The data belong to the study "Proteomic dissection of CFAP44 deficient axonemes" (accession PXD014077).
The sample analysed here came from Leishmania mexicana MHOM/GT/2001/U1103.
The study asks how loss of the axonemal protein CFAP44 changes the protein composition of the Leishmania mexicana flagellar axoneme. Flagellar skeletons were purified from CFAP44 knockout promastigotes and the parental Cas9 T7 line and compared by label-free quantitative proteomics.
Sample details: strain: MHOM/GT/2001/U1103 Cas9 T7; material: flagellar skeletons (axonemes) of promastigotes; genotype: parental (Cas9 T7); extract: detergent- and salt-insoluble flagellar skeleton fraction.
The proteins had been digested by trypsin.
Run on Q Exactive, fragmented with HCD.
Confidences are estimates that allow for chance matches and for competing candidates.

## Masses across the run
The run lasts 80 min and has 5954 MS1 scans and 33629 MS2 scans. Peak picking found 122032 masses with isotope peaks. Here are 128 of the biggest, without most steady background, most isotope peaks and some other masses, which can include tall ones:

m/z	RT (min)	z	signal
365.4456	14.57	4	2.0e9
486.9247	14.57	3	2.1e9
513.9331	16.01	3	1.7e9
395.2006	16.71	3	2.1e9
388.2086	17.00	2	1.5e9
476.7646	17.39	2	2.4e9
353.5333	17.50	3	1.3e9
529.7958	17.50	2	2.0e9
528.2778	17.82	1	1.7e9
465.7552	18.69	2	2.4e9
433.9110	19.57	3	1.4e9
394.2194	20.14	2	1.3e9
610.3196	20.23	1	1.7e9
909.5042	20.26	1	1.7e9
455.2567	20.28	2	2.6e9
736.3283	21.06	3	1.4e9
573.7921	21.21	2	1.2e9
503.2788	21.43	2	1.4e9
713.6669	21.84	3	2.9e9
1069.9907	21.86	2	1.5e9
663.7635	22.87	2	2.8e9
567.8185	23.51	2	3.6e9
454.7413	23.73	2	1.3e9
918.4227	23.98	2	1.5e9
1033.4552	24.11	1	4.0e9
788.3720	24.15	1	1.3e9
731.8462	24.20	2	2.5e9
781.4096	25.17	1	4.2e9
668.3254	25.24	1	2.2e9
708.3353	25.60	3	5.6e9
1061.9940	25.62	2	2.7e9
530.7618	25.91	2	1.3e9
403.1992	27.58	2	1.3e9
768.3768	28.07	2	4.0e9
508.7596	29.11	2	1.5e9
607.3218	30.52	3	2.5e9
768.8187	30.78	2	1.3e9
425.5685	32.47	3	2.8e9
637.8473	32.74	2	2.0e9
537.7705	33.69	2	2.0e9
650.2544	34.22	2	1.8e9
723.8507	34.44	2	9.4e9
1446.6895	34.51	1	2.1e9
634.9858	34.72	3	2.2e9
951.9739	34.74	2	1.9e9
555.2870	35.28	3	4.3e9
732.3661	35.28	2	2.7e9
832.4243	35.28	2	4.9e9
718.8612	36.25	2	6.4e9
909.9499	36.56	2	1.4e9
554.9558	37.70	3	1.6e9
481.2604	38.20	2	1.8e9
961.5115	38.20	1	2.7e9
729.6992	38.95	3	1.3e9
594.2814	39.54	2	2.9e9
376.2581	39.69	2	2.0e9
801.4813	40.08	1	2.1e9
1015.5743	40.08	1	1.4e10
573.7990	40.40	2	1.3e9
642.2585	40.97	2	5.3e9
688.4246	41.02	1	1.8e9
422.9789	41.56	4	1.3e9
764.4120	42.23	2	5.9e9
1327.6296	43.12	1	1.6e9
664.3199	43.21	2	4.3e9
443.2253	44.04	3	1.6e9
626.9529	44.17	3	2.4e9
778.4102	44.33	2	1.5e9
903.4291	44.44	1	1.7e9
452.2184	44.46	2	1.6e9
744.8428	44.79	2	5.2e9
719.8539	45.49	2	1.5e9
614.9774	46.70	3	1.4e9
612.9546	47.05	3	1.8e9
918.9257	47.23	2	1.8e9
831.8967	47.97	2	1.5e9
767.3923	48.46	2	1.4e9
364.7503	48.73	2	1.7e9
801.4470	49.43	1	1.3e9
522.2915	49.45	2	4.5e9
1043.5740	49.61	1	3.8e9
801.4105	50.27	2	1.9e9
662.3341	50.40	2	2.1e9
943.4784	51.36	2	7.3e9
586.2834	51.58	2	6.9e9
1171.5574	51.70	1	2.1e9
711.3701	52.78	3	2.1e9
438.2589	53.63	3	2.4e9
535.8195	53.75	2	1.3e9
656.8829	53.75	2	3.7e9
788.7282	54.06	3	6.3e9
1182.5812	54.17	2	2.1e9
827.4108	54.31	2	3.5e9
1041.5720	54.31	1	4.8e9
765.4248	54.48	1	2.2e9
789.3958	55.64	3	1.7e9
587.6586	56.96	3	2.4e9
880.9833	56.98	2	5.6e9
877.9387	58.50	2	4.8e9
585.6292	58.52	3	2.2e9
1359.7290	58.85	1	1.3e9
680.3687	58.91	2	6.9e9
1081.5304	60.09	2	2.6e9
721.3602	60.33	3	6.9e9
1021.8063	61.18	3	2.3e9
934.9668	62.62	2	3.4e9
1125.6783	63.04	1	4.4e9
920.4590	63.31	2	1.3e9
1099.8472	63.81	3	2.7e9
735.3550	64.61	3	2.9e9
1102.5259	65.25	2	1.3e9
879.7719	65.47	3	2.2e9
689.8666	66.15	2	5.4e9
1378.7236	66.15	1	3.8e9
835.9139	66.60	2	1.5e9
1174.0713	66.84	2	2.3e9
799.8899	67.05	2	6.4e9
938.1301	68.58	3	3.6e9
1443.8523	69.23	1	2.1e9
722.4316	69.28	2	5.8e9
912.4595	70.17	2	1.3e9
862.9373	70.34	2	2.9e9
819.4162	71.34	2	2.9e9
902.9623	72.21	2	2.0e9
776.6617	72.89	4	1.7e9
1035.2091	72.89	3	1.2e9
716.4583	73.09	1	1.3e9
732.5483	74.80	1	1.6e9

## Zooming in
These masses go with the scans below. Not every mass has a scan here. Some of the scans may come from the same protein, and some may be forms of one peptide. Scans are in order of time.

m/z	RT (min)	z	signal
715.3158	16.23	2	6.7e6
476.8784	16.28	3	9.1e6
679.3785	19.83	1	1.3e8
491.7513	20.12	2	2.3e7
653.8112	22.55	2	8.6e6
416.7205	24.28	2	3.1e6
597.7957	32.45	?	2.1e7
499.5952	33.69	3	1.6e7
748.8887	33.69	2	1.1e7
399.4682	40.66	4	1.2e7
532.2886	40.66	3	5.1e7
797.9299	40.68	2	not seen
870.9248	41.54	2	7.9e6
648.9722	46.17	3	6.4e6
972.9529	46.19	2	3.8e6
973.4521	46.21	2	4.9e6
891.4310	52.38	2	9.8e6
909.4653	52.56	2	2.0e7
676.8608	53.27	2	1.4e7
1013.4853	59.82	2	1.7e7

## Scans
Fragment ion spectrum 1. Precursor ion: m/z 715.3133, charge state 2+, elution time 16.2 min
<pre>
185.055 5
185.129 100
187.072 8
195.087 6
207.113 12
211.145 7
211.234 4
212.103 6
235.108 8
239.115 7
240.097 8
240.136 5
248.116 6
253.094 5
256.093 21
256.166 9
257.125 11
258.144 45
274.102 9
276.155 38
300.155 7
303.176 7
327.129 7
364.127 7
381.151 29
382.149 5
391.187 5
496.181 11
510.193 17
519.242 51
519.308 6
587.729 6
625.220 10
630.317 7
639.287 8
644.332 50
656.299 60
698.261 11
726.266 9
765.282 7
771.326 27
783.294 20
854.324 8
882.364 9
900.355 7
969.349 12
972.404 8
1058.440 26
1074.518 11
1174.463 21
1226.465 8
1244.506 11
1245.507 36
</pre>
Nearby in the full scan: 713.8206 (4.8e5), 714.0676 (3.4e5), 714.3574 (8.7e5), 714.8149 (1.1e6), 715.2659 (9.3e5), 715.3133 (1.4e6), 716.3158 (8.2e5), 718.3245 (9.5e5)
ID: ALADSAEDHGADEK via the M+1 peak
Match confidence: almost certain
Source protein: CCT-beta (LMXM_27_1260, E9AZ29)
Ion assignments: [(185.129, "b2"), (187.072, "internal-AD"), (195.087, "internal-HG"), (253.094, "internal-DH"), (256.093, "internal-ADS-18"), (256.166, "b3"), (258.144, "y2-18"), (274.102, "internal-ADS"), (276.155, "y2"), (300.155, "internal-LAD"), (381.151, "internal-DHGA"), (391.187, "y3"), (519.242, "y5"), (656.299, "y6"), (771.326, "y7"), (882.364, "y8-18"), (1058.440, "y10"), (1244.506, "y12"), (1245.507, "y12 13C")]

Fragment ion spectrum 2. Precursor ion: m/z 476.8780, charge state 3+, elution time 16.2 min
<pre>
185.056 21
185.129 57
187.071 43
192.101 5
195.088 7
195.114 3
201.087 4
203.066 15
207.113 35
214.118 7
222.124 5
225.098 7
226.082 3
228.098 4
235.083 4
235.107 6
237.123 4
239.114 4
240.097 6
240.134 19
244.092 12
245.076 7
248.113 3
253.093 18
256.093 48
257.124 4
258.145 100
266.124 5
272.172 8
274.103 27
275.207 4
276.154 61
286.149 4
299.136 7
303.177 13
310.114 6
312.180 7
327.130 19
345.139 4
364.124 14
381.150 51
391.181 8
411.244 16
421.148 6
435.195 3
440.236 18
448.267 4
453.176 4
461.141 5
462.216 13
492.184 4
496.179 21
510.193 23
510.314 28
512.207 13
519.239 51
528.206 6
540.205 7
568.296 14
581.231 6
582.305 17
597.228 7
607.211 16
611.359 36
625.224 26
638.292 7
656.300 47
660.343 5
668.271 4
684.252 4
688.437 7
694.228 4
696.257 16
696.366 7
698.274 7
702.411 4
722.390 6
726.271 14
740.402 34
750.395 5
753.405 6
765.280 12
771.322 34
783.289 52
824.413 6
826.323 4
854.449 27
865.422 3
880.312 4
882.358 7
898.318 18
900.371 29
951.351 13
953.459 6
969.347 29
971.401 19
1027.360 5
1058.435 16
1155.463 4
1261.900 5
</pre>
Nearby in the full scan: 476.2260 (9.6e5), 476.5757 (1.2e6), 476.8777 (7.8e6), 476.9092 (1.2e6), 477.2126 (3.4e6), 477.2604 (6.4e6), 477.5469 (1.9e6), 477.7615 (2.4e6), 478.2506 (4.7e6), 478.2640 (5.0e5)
ID: ALADSAEDHGADEK
Match confidence: almost certain
Source protein: CCT-beta (LMXM_27_1260, E9AZ29)
Ion assignments: [(185.129, "b2"), (244.092, "internal-GAD"), (256.093, "internal-ADS-18"), (258.145, "y2-18"), (266.124, "internal-HGA"), (274.103, "internal-ADS"), (276.154, "y2"), (310.114, "internal-DHG"), (345.139, "internal-ADSA"), (381.150, "internal-DHGA"), (391.181, "y3"), (462.216, "y4"), (519.239, "y5"), (638.292, "y6-18"), (656.300, "y6"), (771.322, "y7"), (882.358, "y8-18"), (900.371, "y8"), (971.401, "y9"), (1058.435, "y10"), (1155.463, "y11-18")]

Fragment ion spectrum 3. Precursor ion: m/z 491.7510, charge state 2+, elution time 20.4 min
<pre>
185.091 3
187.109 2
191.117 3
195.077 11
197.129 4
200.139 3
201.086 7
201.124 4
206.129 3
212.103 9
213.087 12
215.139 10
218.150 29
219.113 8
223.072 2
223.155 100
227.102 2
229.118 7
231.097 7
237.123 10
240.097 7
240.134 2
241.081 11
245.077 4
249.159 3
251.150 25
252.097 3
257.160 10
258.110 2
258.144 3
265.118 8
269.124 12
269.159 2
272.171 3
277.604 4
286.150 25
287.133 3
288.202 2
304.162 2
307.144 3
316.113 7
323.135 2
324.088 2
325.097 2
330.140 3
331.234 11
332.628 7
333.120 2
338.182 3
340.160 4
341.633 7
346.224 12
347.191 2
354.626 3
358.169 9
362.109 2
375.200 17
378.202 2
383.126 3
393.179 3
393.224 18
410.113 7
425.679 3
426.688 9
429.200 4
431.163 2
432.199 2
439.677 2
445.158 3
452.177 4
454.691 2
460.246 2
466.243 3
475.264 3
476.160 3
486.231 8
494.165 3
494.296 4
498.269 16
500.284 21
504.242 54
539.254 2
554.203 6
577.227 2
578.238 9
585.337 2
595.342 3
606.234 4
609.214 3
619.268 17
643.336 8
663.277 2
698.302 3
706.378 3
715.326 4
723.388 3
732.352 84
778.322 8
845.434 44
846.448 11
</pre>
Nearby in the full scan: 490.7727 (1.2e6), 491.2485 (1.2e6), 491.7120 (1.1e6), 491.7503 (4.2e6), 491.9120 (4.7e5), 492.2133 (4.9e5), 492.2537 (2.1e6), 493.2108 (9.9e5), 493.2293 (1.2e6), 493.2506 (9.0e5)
ID: HILDEAER
Match confidence: almost certain
Source protein: CCT-beta (LMXM_27_1260, E9AZ29)
Ion assignments: [(201.086, "internal-EA"), (201.124, "internal-LD-28"), (223.155, "a2"), (229.118, "internal-LD"), (240.134, "b4(2+)"), (245.077, "internal-DE"), (251.150, "b2"), (286.150, "y2-18"), (287.133, "y2-17"), (304.162, "y2"), (316.113, "internal-DEA"), (346.224, "b3-18"), (358.169, "y3-17"), (375.200, "y3"), (429.200, "internal-LDEA"), (445.158, "internal-DEAE"), (486.231, "y4-18"), (504.242, "y4"), (619.268, "y5"), (715.326, "y6-17"), (732.352, "y6"), (845.434, "y7")]

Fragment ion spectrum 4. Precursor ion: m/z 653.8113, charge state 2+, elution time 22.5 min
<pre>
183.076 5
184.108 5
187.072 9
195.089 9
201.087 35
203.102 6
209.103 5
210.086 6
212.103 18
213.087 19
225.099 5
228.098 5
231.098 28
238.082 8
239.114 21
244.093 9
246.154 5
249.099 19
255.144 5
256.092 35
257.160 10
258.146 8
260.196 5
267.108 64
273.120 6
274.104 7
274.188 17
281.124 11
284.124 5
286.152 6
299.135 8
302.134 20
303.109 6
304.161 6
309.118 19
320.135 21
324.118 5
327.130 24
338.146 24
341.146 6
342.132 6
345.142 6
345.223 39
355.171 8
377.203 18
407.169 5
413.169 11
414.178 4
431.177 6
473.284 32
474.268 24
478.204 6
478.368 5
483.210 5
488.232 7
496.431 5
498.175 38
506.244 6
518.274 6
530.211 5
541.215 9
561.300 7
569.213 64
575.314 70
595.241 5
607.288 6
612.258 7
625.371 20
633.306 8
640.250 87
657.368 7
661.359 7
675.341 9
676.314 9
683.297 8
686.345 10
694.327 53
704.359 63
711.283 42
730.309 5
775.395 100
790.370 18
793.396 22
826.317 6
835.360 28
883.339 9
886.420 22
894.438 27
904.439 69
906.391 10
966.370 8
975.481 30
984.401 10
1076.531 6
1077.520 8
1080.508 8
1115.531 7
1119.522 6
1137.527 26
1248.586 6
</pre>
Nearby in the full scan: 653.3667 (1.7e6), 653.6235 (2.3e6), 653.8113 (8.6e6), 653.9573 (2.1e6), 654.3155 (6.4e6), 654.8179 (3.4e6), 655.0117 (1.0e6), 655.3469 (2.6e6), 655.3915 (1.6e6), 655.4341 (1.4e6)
ID: none found

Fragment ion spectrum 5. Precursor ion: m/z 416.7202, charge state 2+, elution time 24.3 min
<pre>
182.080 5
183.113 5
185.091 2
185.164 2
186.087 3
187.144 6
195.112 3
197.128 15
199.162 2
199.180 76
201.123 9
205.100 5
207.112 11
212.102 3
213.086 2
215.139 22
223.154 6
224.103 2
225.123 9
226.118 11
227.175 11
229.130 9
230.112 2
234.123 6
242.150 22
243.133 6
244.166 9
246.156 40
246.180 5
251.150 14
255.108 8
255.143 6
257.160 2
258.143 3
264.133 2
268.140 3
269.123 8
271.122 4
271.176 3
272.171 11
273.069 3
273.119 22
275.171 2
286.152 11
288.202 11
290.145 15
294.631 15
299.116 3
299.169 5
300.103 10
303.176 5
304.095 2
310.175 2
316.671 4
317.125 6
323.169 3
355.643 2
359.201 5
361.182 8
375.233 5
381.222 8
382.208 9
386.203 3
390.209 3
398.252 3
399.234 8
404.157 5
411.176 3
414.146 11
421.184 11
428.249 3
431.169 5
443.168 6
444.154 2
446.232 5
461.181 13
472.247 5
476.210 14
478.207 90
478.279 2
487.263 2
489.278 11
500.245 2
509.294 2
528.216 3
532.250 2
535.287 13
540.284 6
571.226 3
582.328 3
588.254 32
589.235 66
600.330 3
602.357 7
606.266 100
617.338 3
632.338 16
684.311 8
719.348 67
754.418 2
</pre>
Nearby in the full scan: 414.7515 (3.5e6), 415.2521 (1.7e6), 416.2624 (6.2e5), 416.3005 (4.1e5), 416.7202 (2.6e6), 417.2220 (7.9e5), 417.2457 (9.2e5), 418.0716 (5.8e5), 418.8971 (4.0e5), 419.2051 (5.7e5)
ID: ILQGMDR
Match confidence: almost certain
Source protein: CCT-beta (LMXM_27_1260, E9AZ29)
Ion assignments: [(186.087, "internal-QG"), (199.180, "a2"), (227.175, "b2"), (242.150, "internal-LQ"), (273.119, "y2-17"), (290.145, "y2"), (294.631, "y5-18(2+)"), (299.169, "internal-LQG"), (304.095, "internal-GMD"), (317.125, "internal-QGM"), (404.157, "y3-17"), (421.184, "y3"), (461.181, "y4-17"), (478.207, "y4"), (588.254, "y5-18"), (589.235, "y5-17"), (606.266, "y5"), (719.348, "y6")]

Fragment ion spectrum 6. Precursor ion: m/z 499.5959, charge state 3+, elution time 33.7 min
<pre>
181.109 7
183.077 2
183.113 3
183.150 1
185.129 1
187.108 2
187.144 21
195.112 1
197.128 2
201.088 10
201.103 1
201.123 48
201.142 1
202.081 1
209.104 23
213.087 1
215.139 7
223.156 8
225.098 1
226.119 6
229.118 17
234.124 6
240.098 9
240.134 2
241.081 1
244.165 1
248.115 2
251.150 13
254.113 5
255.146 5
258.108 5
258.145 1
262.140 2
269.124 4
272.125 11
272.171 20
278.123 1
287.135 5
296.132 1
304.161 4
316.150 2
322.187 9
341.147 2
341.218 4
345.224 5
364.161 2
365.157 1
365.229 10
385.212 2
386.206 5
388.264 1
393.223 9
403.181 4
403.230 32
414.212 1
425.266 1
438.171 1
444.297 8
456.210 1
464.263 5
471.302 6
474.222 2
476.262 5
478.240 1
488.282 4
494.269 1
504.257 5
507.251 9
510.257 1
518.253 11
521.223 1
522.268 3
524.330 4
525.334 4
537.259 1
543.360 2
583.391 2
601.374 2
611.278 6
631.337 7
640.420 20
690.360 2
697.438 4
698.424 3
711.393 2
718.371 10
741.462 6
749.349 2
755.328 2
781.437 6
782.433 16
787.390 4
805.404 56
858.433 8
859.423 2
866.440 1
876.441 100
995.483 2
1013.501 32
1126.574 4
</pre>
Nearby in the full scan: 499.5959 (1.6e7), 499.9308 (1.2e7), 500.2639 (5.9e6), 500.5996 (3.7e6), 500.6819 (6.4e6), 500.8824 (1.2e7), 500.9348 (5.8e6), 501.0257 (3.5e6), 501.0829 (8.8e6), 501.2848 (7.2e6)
ID: VEAALHASSLDVER
Match confidence: almost certain
Source protein: Uncharacterized protein (LMXM_36_3950, E9ATH7)
Ion assignments: [(181.109, "internal-HA-28"), (183.077, "internal-EA-18"), (185.129, "internal-AL"), (201.088, "internal-EA"), (201.123, "a2"), (209.104, "internal-HA"), (223.156, "internal-LH-28"), (229.118, "b2"), (251.150, "internal-LH"), (254.113, "internal-EAA-18"), (272.125, "internal-EAA"), (278.123, "internal-HAS-18"), (287.135, "y2-17"), (296.132, "internal-HAS"), (304.161, "y2"), (316.150, "internal-SLD"), (322.187, "internal-ALH"), (386.206, "y3-17"), (393.223, "internal-AALH"), (403.181, "internal-SSLD"), (403.230, "y3"), (507.251, "y9(2+)"), (518.253, "y4"), (631.337, "y5"), (718.371, "y6"), (787.390, "y7-18"), (805.404, "y7"), (858.433, "y8-18"), (866.440, "b9"), (876.441, "y8"), (995.483, "y9-18"), (1013.501, "y9"), (1126.574, "y10")]

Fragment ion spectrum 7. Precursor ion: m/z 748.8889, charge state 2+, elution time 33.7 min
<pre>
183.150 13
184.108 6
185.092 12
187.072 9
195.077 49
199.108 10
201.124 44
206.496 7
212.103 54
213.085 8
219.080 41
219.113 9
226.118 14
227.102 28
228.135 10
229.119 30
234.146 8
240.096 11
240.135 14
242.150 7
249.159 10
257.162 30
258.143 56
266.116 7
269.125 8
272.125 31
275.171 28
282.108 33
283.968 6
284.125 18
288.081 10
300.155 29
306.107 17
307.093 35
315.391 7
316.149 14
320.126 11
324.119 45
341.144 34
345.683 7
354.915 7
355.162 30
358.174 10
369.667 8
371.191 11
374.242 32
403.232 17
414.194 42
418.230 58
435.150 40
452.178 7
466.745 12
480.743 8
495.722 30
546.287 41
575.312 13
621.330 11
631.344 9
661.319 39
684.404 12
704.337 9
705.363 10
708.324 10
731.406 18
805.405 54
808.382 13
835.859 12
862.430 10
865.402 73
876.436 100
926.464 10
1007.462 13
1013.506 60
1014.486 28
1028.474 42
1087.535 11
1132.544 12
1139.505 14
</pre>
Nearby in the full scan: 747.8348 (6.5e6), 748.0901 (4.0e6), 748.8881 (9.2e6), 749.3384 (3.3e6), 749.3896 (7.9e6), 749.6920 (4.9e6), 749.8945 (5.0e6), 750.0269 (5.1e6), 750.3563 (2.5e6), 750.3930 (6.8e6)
The same neutral mass as scan 6, in a different charge state and at about the same time. Shared peaks include that scan's b2, y3, y5, y7, y8 and y9.
ID: VEAALHASSLDVER
Match confidence: almost certain
Source protein: Uncharacterized protein (LMXM_36_3950, E9ATH7)
Ion assignments: [(201.124, "a2"), (229.119, "b2"), (272.125, "internal-EAA"), (300.155, "b3"), (316.149, "internal-SLD"), (371.191, "b4"), (403.232, "y3"), (621.330, "b6"), (631.344, "y5"), (805.405, "y7"), (876.436, "y8"), (1013.506, "y9")]

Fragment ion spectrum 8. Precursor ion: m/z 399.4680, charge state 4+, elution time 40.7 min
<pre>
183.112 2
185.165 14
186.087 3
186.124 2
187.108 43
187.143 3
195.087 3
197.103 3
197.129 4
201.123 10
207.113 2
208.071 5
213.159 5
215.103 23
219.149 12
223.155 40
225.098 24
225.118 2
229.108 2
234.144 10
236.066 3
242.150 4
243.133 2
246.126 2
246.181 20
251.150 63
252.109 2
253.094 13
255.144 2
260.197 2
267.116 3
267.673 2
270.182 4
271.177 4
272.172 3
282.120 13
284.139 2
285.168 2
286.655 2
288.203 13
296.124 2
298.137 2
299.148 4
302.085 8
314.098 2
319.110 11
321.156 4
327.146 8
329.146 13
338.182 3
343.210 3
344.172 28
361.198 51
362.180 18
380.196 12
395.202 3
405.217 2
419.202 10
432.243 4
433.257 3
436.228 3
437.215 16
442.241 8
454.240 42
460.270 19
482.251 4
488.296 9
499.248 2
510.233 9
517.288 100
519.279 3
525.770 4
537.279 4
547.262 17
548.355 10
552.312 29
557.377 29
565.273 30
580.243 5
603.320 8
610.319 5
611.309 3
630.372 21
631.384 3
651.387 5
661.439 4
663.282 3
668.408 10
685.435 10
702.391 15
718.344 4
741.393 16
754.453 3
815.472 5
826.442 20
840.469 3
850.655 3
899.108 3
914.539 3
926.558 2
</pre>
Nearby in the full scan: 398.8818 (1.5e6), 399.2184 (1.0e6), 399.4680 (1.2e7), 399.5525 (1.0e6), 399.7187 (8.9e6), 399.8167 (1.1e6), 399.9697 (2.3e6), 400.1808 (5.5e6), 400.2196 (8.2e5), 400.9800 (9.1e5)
ID: SHGIDVIRGDIADVK
Match confidence: highly likely
Source protein: CCT-beta (LMXM_27_1260, E9AZ29)
Ion assignments: [(197.103, "a2"), (225.098, "b2"), (246.181, "y2"), (282.120, "b3"), (395.202, "b4"), (432.243, "y4"), (510.233, "b5"), (525.770, "b10(2+)")]
Likely co-fragmented peptide: HLEGQLGVWR/3 at m/z 398.88, with b2 251.150, y2 361.198, b3 380.196, b4 437.215, y3 460.270, y4 517.288, b5 565.273, y5 630.372

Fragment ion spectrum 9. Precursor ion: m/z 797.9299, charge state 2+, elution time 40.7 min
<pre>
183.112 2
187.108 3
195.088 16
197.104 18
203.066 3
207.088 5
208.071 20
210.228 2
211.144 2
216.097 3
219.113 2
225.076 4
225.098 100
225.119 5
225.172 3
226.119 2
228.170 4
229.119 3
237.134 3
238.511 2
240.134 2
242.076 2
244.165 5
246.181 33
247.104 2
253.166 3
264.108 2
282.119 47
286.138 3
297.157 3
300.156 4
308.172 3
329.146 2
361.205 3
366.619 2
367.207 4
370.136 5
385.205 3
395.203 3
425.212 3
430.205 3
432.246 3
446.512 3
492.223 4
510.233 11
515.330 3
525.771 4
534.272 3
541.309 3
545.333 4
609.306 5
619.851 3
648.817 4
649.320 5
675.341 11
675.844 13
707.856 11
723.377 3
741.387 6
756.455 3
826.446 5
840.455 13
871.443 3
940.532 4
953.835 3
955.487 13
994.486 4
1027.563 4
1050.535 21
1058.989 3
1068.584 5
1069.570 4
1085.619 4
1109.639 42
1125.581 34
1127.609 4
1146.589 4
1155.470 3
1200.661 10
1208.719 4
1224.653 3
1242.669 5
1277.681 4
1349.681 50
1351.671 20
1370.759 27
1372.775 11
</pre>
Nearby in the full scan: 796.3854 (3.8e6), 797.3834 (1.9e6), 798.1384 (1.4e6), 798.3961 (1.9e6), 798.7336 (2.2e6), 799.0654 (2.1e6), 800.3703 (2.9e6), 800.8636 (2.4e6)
The same neutral mass as scan 8, in a different charge state and at about the same time. Recurring here: scan 8's b2, b3, b4, b5, b10(2+), y2 and y4.
ID: SHGIDVIRGDIADVK
Match confidence: almost certain
Source protein: CCT-beta (LMXM_27_1260, E9AZ29)
Ion assignments: [(195.088, "internal-HG"), (197.104, "a2"), (207.088, "b2-18"), (225.098, "b2"), (228.170, "y2-18"), (229.119, "internal-ID"), (246.181, "y2"), (264.108, "b3-18"), (282.119, "b3"), (286.138, "internal-GID"), (300.156, "internal-DIA"), (308.172, "internal-HGI"), (361.205, "y3"), (367.207, "a4"), (385.205, "internal-GIDV"), (395.203, "b4"), (432.246, "y4"), (492.223, "b5-18"), (510.233, "b5"), (525.771, "b10(2+)"), (545.333, "y5"), (609.306, "b6"), (675.341, "b13(2+)"), (675.844, "b13(2+) 13C"), (1050.535, "b10"), (1085.619, "y10"), (1146.589, "b11-17"), (1200.661, "y11"), (1349.681, "b13"), (1370.759, "y13")]

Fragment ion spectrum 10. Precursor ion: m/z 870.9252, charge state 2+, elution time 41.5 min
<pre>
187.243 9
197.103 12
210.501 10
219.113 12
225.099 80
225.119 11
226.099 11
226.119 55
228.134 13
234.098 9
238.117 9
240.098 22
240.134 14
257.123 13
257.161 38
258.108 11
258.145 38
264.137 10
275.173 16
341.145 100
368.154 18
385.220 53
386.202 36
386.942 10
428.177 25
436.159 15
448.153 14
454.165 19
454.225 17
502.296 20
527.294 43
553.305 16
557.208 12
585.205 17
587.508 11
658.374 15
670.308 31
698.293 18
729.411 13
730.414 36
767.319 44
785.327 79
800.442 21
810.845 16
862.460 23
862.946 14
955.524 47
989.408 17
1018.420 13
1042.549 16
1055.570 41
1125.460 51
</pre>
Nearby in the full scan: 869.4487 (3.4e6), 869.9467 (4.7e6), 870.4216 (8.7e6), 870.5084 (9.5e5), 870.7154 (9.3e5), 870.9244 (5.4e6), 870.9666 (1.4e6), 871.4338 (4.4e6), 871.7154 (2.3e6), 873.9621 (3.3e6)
ID: no peptide assigned

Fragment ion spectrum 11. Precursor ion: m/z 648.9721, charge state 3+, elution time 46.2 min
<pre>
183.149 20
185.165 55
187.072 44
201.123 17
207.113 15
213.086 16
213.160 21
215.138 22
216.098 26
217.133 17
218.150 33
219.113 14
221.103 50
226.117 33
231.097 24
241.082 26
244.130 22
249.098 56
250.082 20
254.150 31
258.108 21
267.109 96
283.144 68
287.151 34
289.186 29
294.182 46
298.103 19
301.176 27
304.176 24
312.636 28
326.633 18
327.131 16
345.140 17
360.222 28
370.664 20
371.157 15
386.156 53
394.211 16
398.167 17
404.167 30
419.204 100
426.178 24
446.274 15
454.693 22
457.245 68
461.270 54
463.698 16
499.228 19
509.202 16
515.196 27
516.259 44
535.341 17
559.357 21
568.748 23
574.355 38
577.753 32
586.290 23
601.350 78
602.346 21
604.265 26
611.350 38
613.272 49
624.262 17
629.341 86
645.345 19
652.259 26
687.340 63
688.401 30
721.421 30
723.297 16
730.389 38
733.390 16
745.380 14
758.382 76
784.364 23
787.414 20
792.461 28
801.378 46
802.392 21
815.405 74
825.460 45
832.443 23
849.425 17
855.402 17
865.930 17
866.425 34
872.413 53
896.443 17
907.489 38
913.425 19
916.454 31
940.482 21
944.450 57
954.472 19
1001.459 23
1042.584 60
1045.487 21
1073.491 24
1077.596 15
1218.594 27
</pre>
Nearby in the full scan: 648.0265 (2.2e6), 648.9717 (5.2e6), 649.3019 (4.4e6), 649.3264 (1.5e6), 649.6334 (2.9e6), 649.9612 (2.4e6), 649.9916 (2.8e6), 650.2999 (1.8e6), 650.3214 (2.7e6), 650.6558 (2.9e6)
ID: FRDPIEGEEANTEYFK
Match confidence: almost certain
Source protein: H(+)-transporting two-sector ATPase (LMXM_33_3670, E9B5F8)
Ion assignments: [(287.151, "b2-17"), (294.182, "y2"), (304.176, "b2"), (327.131, "internal-NTE-18"), (345.140, "internal-NTE"), (419.204, "b3"), (457.245, "y3"), (499.228, "b4-17"), (516.259, "b4"), (586.290, "y4"), (601.350, "a5"), (629.341, "b5"), (687.340, "y5"), (730.389, "a6"), (758.382, "b6"), (787.414, "a7"), (801.378, "y6"), (815.405, "b7"), (872.413, "y7"), (916.454, "a8"), (944.450, "b8"), (1001.459, "y8"), (1073.491, "b9")]

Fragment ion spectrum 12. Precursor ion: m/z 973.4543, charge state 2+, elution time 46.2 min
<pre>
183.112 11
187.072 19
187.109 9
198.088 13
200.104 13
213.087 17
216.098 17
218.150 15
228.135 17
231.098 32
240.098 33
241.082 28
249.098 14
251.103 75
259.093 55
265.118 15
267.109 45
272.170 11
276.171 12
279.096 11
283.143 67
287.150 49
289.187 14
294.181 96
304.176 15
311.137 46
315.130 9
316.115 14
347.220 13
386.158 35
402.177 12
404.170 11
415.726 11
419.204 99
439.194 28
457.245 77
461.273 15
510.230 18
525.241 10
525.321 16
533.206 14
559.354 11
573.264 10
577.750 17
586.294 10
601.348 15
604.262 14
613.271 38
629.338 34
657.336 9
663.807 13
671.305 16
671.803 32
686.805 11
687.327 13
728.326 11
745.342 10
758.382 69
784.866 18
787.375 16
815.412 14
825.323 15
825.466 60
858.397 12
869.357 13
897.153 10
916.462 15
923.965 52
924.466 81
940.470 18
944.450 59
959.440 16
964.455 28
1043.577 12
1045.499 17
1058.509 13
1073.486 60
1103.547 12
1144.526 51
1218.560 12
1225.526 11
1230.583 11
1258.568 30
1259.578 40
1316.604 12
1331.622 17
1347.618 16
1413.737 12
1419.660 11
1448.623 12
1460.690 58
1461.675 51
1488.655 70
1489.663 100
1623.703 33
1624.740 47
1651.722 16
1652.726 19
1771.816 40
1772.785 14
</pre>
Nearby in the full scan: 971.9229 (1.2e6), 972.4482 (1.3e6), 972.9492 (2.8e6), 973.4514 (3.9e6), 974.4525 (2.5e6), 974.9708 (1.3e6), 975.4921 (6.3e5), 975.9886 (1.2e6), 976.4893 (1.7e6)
ID: FRDPIEGEEANTEYFK via the M+1 peak
Match confidence: almost certain
Source protein: H(+)-transporting two-sector ATPase (LMXM_33_3670, E9B5F8)
Ion assignments: [(276.171, "y2-18"), (287.150, "b2-17"), (294.181, "y2"), (304.176, "b2"), (315.130, "internal-EAN"), (316.115, "internal-EGE"), (402.177, "b3-17"), (419.204, "b3"), (457.245, "y3"), (601.348, "a5"), (629.338, "b5"), (671.305, "b12-18(2+)"), (671.803, "b12-17(2+)"), (687.327, "y5"), (758.382, "b6"), (815.412, "b7"), (944.450, "b8"), (1045.499, "a9"), (1073.486, "b9"), (1144.526, "b10"), (1258.568, "b11"), (1259.578, "b11 13C"), (1488.655, "b13"), (1489.663, "b13 13C"), (1623.703, "y14-18"), (1651.722, "b14"), (1652.726, "b14 13C")]

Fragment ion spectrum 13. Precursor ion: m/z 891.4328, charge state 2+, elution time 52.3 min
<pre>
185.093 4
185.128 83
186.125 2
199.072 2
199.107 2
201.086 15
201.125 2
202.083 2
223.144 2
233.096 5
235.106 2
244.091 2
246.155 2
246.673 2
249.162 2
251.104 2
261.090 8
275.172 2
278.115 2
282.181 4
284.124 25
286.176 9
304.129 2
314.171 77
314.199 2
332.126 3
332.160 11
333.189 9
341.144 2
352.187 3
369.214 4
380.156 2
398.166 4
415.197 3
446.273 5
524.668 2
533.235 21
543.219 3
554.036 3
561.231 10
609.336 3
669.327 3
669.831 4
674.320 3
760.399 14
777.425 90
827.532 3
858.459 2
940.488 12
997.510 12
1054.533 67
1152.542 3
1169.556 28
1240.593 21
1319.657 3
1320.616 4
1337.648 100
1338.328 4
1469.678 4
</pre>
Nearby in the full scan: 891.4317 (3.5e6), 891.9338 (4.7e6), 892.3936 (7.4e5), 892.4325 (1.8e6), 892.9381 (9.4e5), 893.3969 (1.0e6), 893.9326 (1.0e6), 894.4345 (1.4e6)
ID: LAEMPADGGYPAYLSAR
Match confidence: almost certain
Source protein: H(+)-transporting two-sector ATPase (LMXM_33_3670, E9B5F8)
Ion assignments: [(185.128, "b2"), (201.086, "internal-AE"), (201.125, "internal-LS"), (233.096, "internal-EM-28"), (235.106, "internal-AY"), (244.091, "internal-ADG"), (246.155, "y2"), (261.090, "internal-EM"), (278.115, "internal-GGY"), (284.124, "internal-PAD"), (286.176, "a3"), (314.171, "b3"), (332.126, "internal-AEM"), (332.160, "internal-YPA"), (333.189, "y3"), (341.144, "internal-PADG"), (398.166, "internal-PADGG"), (446.273, "y4"), (561.231, "internal-PADGGY"), (609.336, "y5"), (669.327, "y13(2+)"), (669.831, "y13(2+) 13C"), (760.399, "y7-17"), (777.425, "y7"), (940.488, "y8"), (997.510, "y9"), (1054.533, "y10"), (1152.542, "y11-17"), (1169.556, "y11"), (1240.593, "y12"), (1320.616, "y13-17"), (1337.648, "y13")]

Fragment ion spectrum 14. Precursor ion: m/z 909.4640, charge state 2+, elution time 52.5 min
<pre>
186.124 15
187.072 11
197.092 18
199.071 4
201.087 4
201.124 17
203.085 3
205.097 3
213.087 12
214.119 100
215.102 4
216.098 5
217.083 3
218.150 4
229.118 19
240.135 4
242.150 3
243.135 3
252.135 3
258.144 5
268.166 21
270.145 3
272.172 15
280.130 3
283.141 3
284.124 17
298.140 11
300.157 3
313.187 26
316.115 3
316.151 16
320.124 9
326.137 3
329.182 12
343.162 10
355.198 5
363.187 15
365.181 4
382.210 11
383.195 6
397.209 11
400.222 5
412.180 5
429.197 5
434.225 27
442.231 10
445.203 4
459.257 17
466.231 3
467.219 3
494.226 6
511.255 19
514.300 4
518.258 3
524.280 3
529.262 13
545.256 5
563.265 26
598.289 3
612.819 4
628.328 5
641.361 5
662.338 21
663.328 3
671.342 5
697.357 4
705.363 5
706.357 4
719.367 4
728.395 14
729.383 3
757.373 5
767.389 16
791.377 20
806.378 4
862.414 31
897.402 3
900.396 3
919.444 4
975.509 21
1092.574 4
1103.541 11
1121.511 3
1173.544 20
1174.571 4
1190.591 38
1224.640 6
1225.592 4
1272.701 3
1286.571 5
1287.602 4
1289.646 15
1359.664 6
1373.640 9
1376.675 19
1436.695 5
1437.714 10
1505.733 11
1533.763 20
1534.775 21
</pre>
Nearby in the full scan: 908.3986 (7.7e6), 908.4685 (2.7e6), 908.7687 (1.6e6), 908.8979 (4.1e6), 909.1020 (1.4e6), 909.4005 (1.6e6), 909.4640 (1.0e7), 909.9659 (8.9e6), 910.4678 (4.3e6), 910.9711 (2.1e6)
ID: VNVESVSQLAEVEASEK
Match confidence: almost certain
Source protein: CCT-beta (LMXM_27_1260, E9AZ29)
Ion assignments: [(186.124, "a2"), (197.092, "b2-17"), (199.071, "internal-ES-18"), (201.087, "internal-AE"), (201.124, "internal-VE-28"), (214.119, "b2"), (216.098, "internal-SQ"), (217.083, "internal-ES"), (229.118, "internal-VE"), (242.150, "internal-QL"), (258.144, "y2-18"), (298.140, "internal-VES-18"), (300.157, "internal-AEV"), (313.187, "b3"), (316.151, "internal-VES"), (329.182, "internal-SQL"), (343.162, "internal-NVE"), (363.187, "y3"), (400.222, "internal-SQLA"), (429.197, "internal-AEVE"), (434.225, "y4"), (442.231, "b4"), (511.255, "b5-18"), (529.262, "b5"), (545.256, "y5-18"), (563.265, "y5"), (628.328, "b6"), (662.338, "y6"), (697.357, "b7-18"), (791.377, "y7"), (862.414, "y8"), (975.509, "y9"), (1190.591, "y11"), (1289.646, "y12"), (1359.664, "y13-17"), (1376.675, "y13"), (1437.714, "b14-18"), (1505.733, "y14")]

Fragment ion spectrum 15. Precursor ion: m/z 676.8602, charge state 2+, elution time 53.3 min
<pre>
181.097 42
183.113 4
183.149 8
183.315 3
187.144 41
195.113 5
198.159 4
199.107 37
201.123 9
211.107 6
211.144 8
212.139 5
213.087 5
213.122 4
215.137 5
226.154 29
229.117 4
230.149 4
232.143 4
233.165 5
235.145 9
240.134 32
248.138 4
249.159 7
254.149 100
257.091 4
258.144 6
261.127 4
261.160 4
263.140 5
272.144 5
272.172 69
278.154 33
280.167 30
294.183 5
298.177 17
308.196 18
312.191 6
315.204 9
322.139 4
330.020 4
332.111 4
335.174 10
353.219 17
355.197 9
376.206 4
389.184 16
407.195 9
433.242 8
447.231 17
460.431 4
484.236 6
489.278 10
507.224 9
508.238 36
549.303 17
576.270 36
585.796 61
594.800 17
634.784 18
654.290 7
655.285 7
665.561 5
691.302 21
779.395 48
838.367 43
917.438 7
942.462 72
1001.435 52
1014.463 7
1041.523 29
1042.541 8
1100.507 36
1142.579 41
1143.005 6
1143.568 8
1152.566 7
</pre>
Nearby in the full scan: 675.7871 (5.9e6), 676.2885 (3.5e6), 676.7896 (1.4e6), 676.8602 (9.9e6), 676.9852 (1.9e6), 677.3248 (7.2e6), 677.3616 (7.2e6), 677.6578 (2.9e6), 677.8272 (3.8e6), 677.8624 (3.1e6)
ID: IPTVYTGLTEMK
Match confidence: almost certain
Source protein: H(+)-transporting two-sector ATPase (LMXM_33_3670, E9B5F8)
Ion assignments: [(183.149, "a2"), (211.144, "b2"), (261.127, "y2-17"), (278.154, "y2"), (280.167, "internal-PTV-18"), (294.183, "b3-18"), (298.177, "internal-PTV"), (312.191, "b3"), (322.139, "internal-YTG"), (389.184, "y3-18"), (407.195, "y3"), (508.238, "y4"), (779.395, "y7"), (942.462, "y8"), (1041.523, "y9"), (1142.579, "y10")]

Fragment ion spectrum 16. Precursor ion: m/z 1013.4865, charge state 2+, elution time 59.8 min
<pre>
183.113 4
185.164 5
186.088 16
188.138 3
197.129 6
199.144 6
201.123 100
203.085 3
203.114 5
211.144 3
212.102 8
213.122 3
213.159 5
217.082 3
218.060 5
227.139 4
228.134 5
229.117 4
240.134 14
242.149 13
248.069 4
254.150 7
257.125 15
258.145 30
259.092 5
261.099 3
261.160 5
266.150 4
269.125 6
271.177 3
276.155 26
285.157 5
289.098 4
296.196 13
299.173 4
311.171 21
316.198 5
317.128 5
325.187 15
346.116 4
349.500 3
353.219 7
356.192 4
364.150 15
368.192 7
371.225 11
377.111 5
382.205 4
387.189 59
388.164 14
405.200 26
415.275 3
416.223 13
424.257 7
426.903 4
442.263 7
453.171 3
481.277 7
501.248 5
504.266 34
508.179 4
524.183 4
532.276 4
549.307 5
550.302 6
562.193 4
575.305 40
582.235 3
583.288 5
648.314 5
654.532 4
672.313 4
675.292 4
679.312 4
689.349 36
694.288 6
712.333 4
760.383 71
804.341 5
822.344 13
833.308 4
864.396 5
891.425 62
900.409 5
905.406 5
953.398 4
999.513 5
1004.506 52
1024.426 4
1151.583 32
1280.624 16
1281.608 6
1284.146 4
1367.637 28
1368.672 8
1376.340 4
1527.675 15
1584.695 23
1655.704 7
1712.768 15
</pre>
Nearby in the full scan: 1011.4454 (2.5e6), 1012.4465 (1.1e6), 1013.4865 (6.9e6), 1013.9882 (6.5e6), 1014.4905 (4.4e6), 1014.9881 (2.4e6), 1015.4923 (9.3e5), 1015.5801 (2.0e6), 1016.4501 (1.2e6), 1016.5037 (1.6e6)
ID: TVLGAGC(+57.02)SEFLMANAVEEK
Match confidence: almost certain
Source protein: CCT-beta (LMXM_27_1260, E9AZ29)
Ion assignments: [(183.113, "b2-18"), (185.164, "internal-VL-28"), (186.088, "internal-AN"), (201.123, "b2"), (203.085, "internal-MA"), (213.159, "internal-VL"), (217.082, "internal-SE"), (218.060, "internal-GC(+57.02)"), (229.117, "internal-VE"), (242.149, "internal-LGA"), (248.069, "internal-C(+57.02)S"), (257.125, "internal-ANA"), (258.145, "y2-18"), (259.092, "internal-EE"), (261.160, "internal-FL"), (276.155, "y2"), (285.157, "internal-NAV"), (289.098, "internal-AGC(+57.02)"), (296.196, "b3-18"), (299.173, "internal-LGAG"), (317.128, "internal-MAN"), (346.116, "internal-GAGC(+57.02)"), (353.219, "b4-18"), (356.192, "internal-ANAV"), (364.150, "internal-SEF"), (371.225, "b4"), (377.111, "internal-C(+57.02)SE"), (387.189, "y3-18"), (388.164, "y3-17"), (405.200, "y3"), (424.257, "b5-18"), (442.263, "b5"), (481.277, "b6-18"), (504.266, "y4"), (524.183, "internal-C(+57.02)SEF"), (575.305, "y5"), (672.313, "y6-17"), (689.349, "y6"), (760.383, "y7"), (891.425, "y8"), (1004.506, "y9"), (1151.583, "y10"), (1280.624, "y11"), (1367.637, "y12"), (1527.675, "y13"), (1584.695, "y14"), (1712.768, "y16")]

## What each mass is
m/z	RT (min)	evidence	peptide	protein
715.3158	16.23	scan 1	ALADSAEDHGADEK via the M+1 peak	CCT-beta (E9AZ29)
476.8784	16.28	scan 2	ALADSAEDHGADEK	CCT-beta (E9AZ29)
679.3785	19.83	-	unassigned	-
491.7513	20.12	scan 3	HILDEAER	CCT-beta (E9AZ29)
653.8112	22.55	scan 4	unassigned	-
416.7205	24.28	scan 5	ILQGMDR	CCT-beta (E9AZ29)
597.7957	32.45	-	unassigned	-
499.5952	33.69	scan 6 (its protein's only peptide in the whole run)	VEAALHASSLDVER	Uncharacterized protein (E9ATH7) (rests on one peptide)
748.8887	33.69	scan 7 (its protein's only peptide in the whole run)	VEAALHASSLDVER	Uncharacterized protein (E9ATH7) (rests on one peptide)
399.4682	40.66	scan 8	SHGIDVIRGDIADVK	CCT-beta (E9AZ29)
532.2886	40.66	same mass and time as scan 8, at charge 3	SHGIDVIRGDIADVK	CCT-beta (E9AZ29)
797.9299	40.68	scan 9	SHGIDVIRGDIADVK	CCT-beta (E9AZ29)
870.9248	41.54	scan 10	unassigned	-
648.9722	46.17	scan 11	FRDPIEGEEANTEYFK	H(+)-transporting two-sector ATPase (E9B5F8)
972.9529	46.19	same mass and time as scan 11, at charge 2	FRDPIEGEEANTEYFK	H(+)-transporting two-sector ATPase (E9B5F8)
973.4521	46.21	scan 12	FRDPIEGEEANTEYFK via the M+1 peak	H(+)-transporting two-sector ATPase (E9B5F8)
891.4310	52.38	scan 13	LAEMPADGGYPAYLSAR	H(+)-transporting two-sector ATPase (E9B5F8)
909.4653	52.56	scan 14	VNVESVSQLAEVEASEK	CCT-beta (E9AZ29)
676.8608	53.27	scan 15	IPTVYTGLTEMK	H(+)-transporting two-sector ATPase (E9B5F8)
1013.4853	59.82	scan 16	TVLGAGC(+57.02)SEFLMANAVEEK	CCT-beta (E9AZ29)

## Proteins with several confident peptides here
- Scans 1, 2, 3, 5, 8, 9, 14 and 16: 6 peptides of CCT-beta (LMXM_27_1260, E9AZ29). These scans cover residues 50-56, 139-152, 255-271, 380-387, 405-423 and 474-488 of its 529 residues.
- Scans 11, 12, 13 and 15: 3 peptides of H(+)-transporting two-sector ATPase (LMXM_33_3670, E9B5F8). These scans cover residues 360-376 and 568-595 of its 610 residues.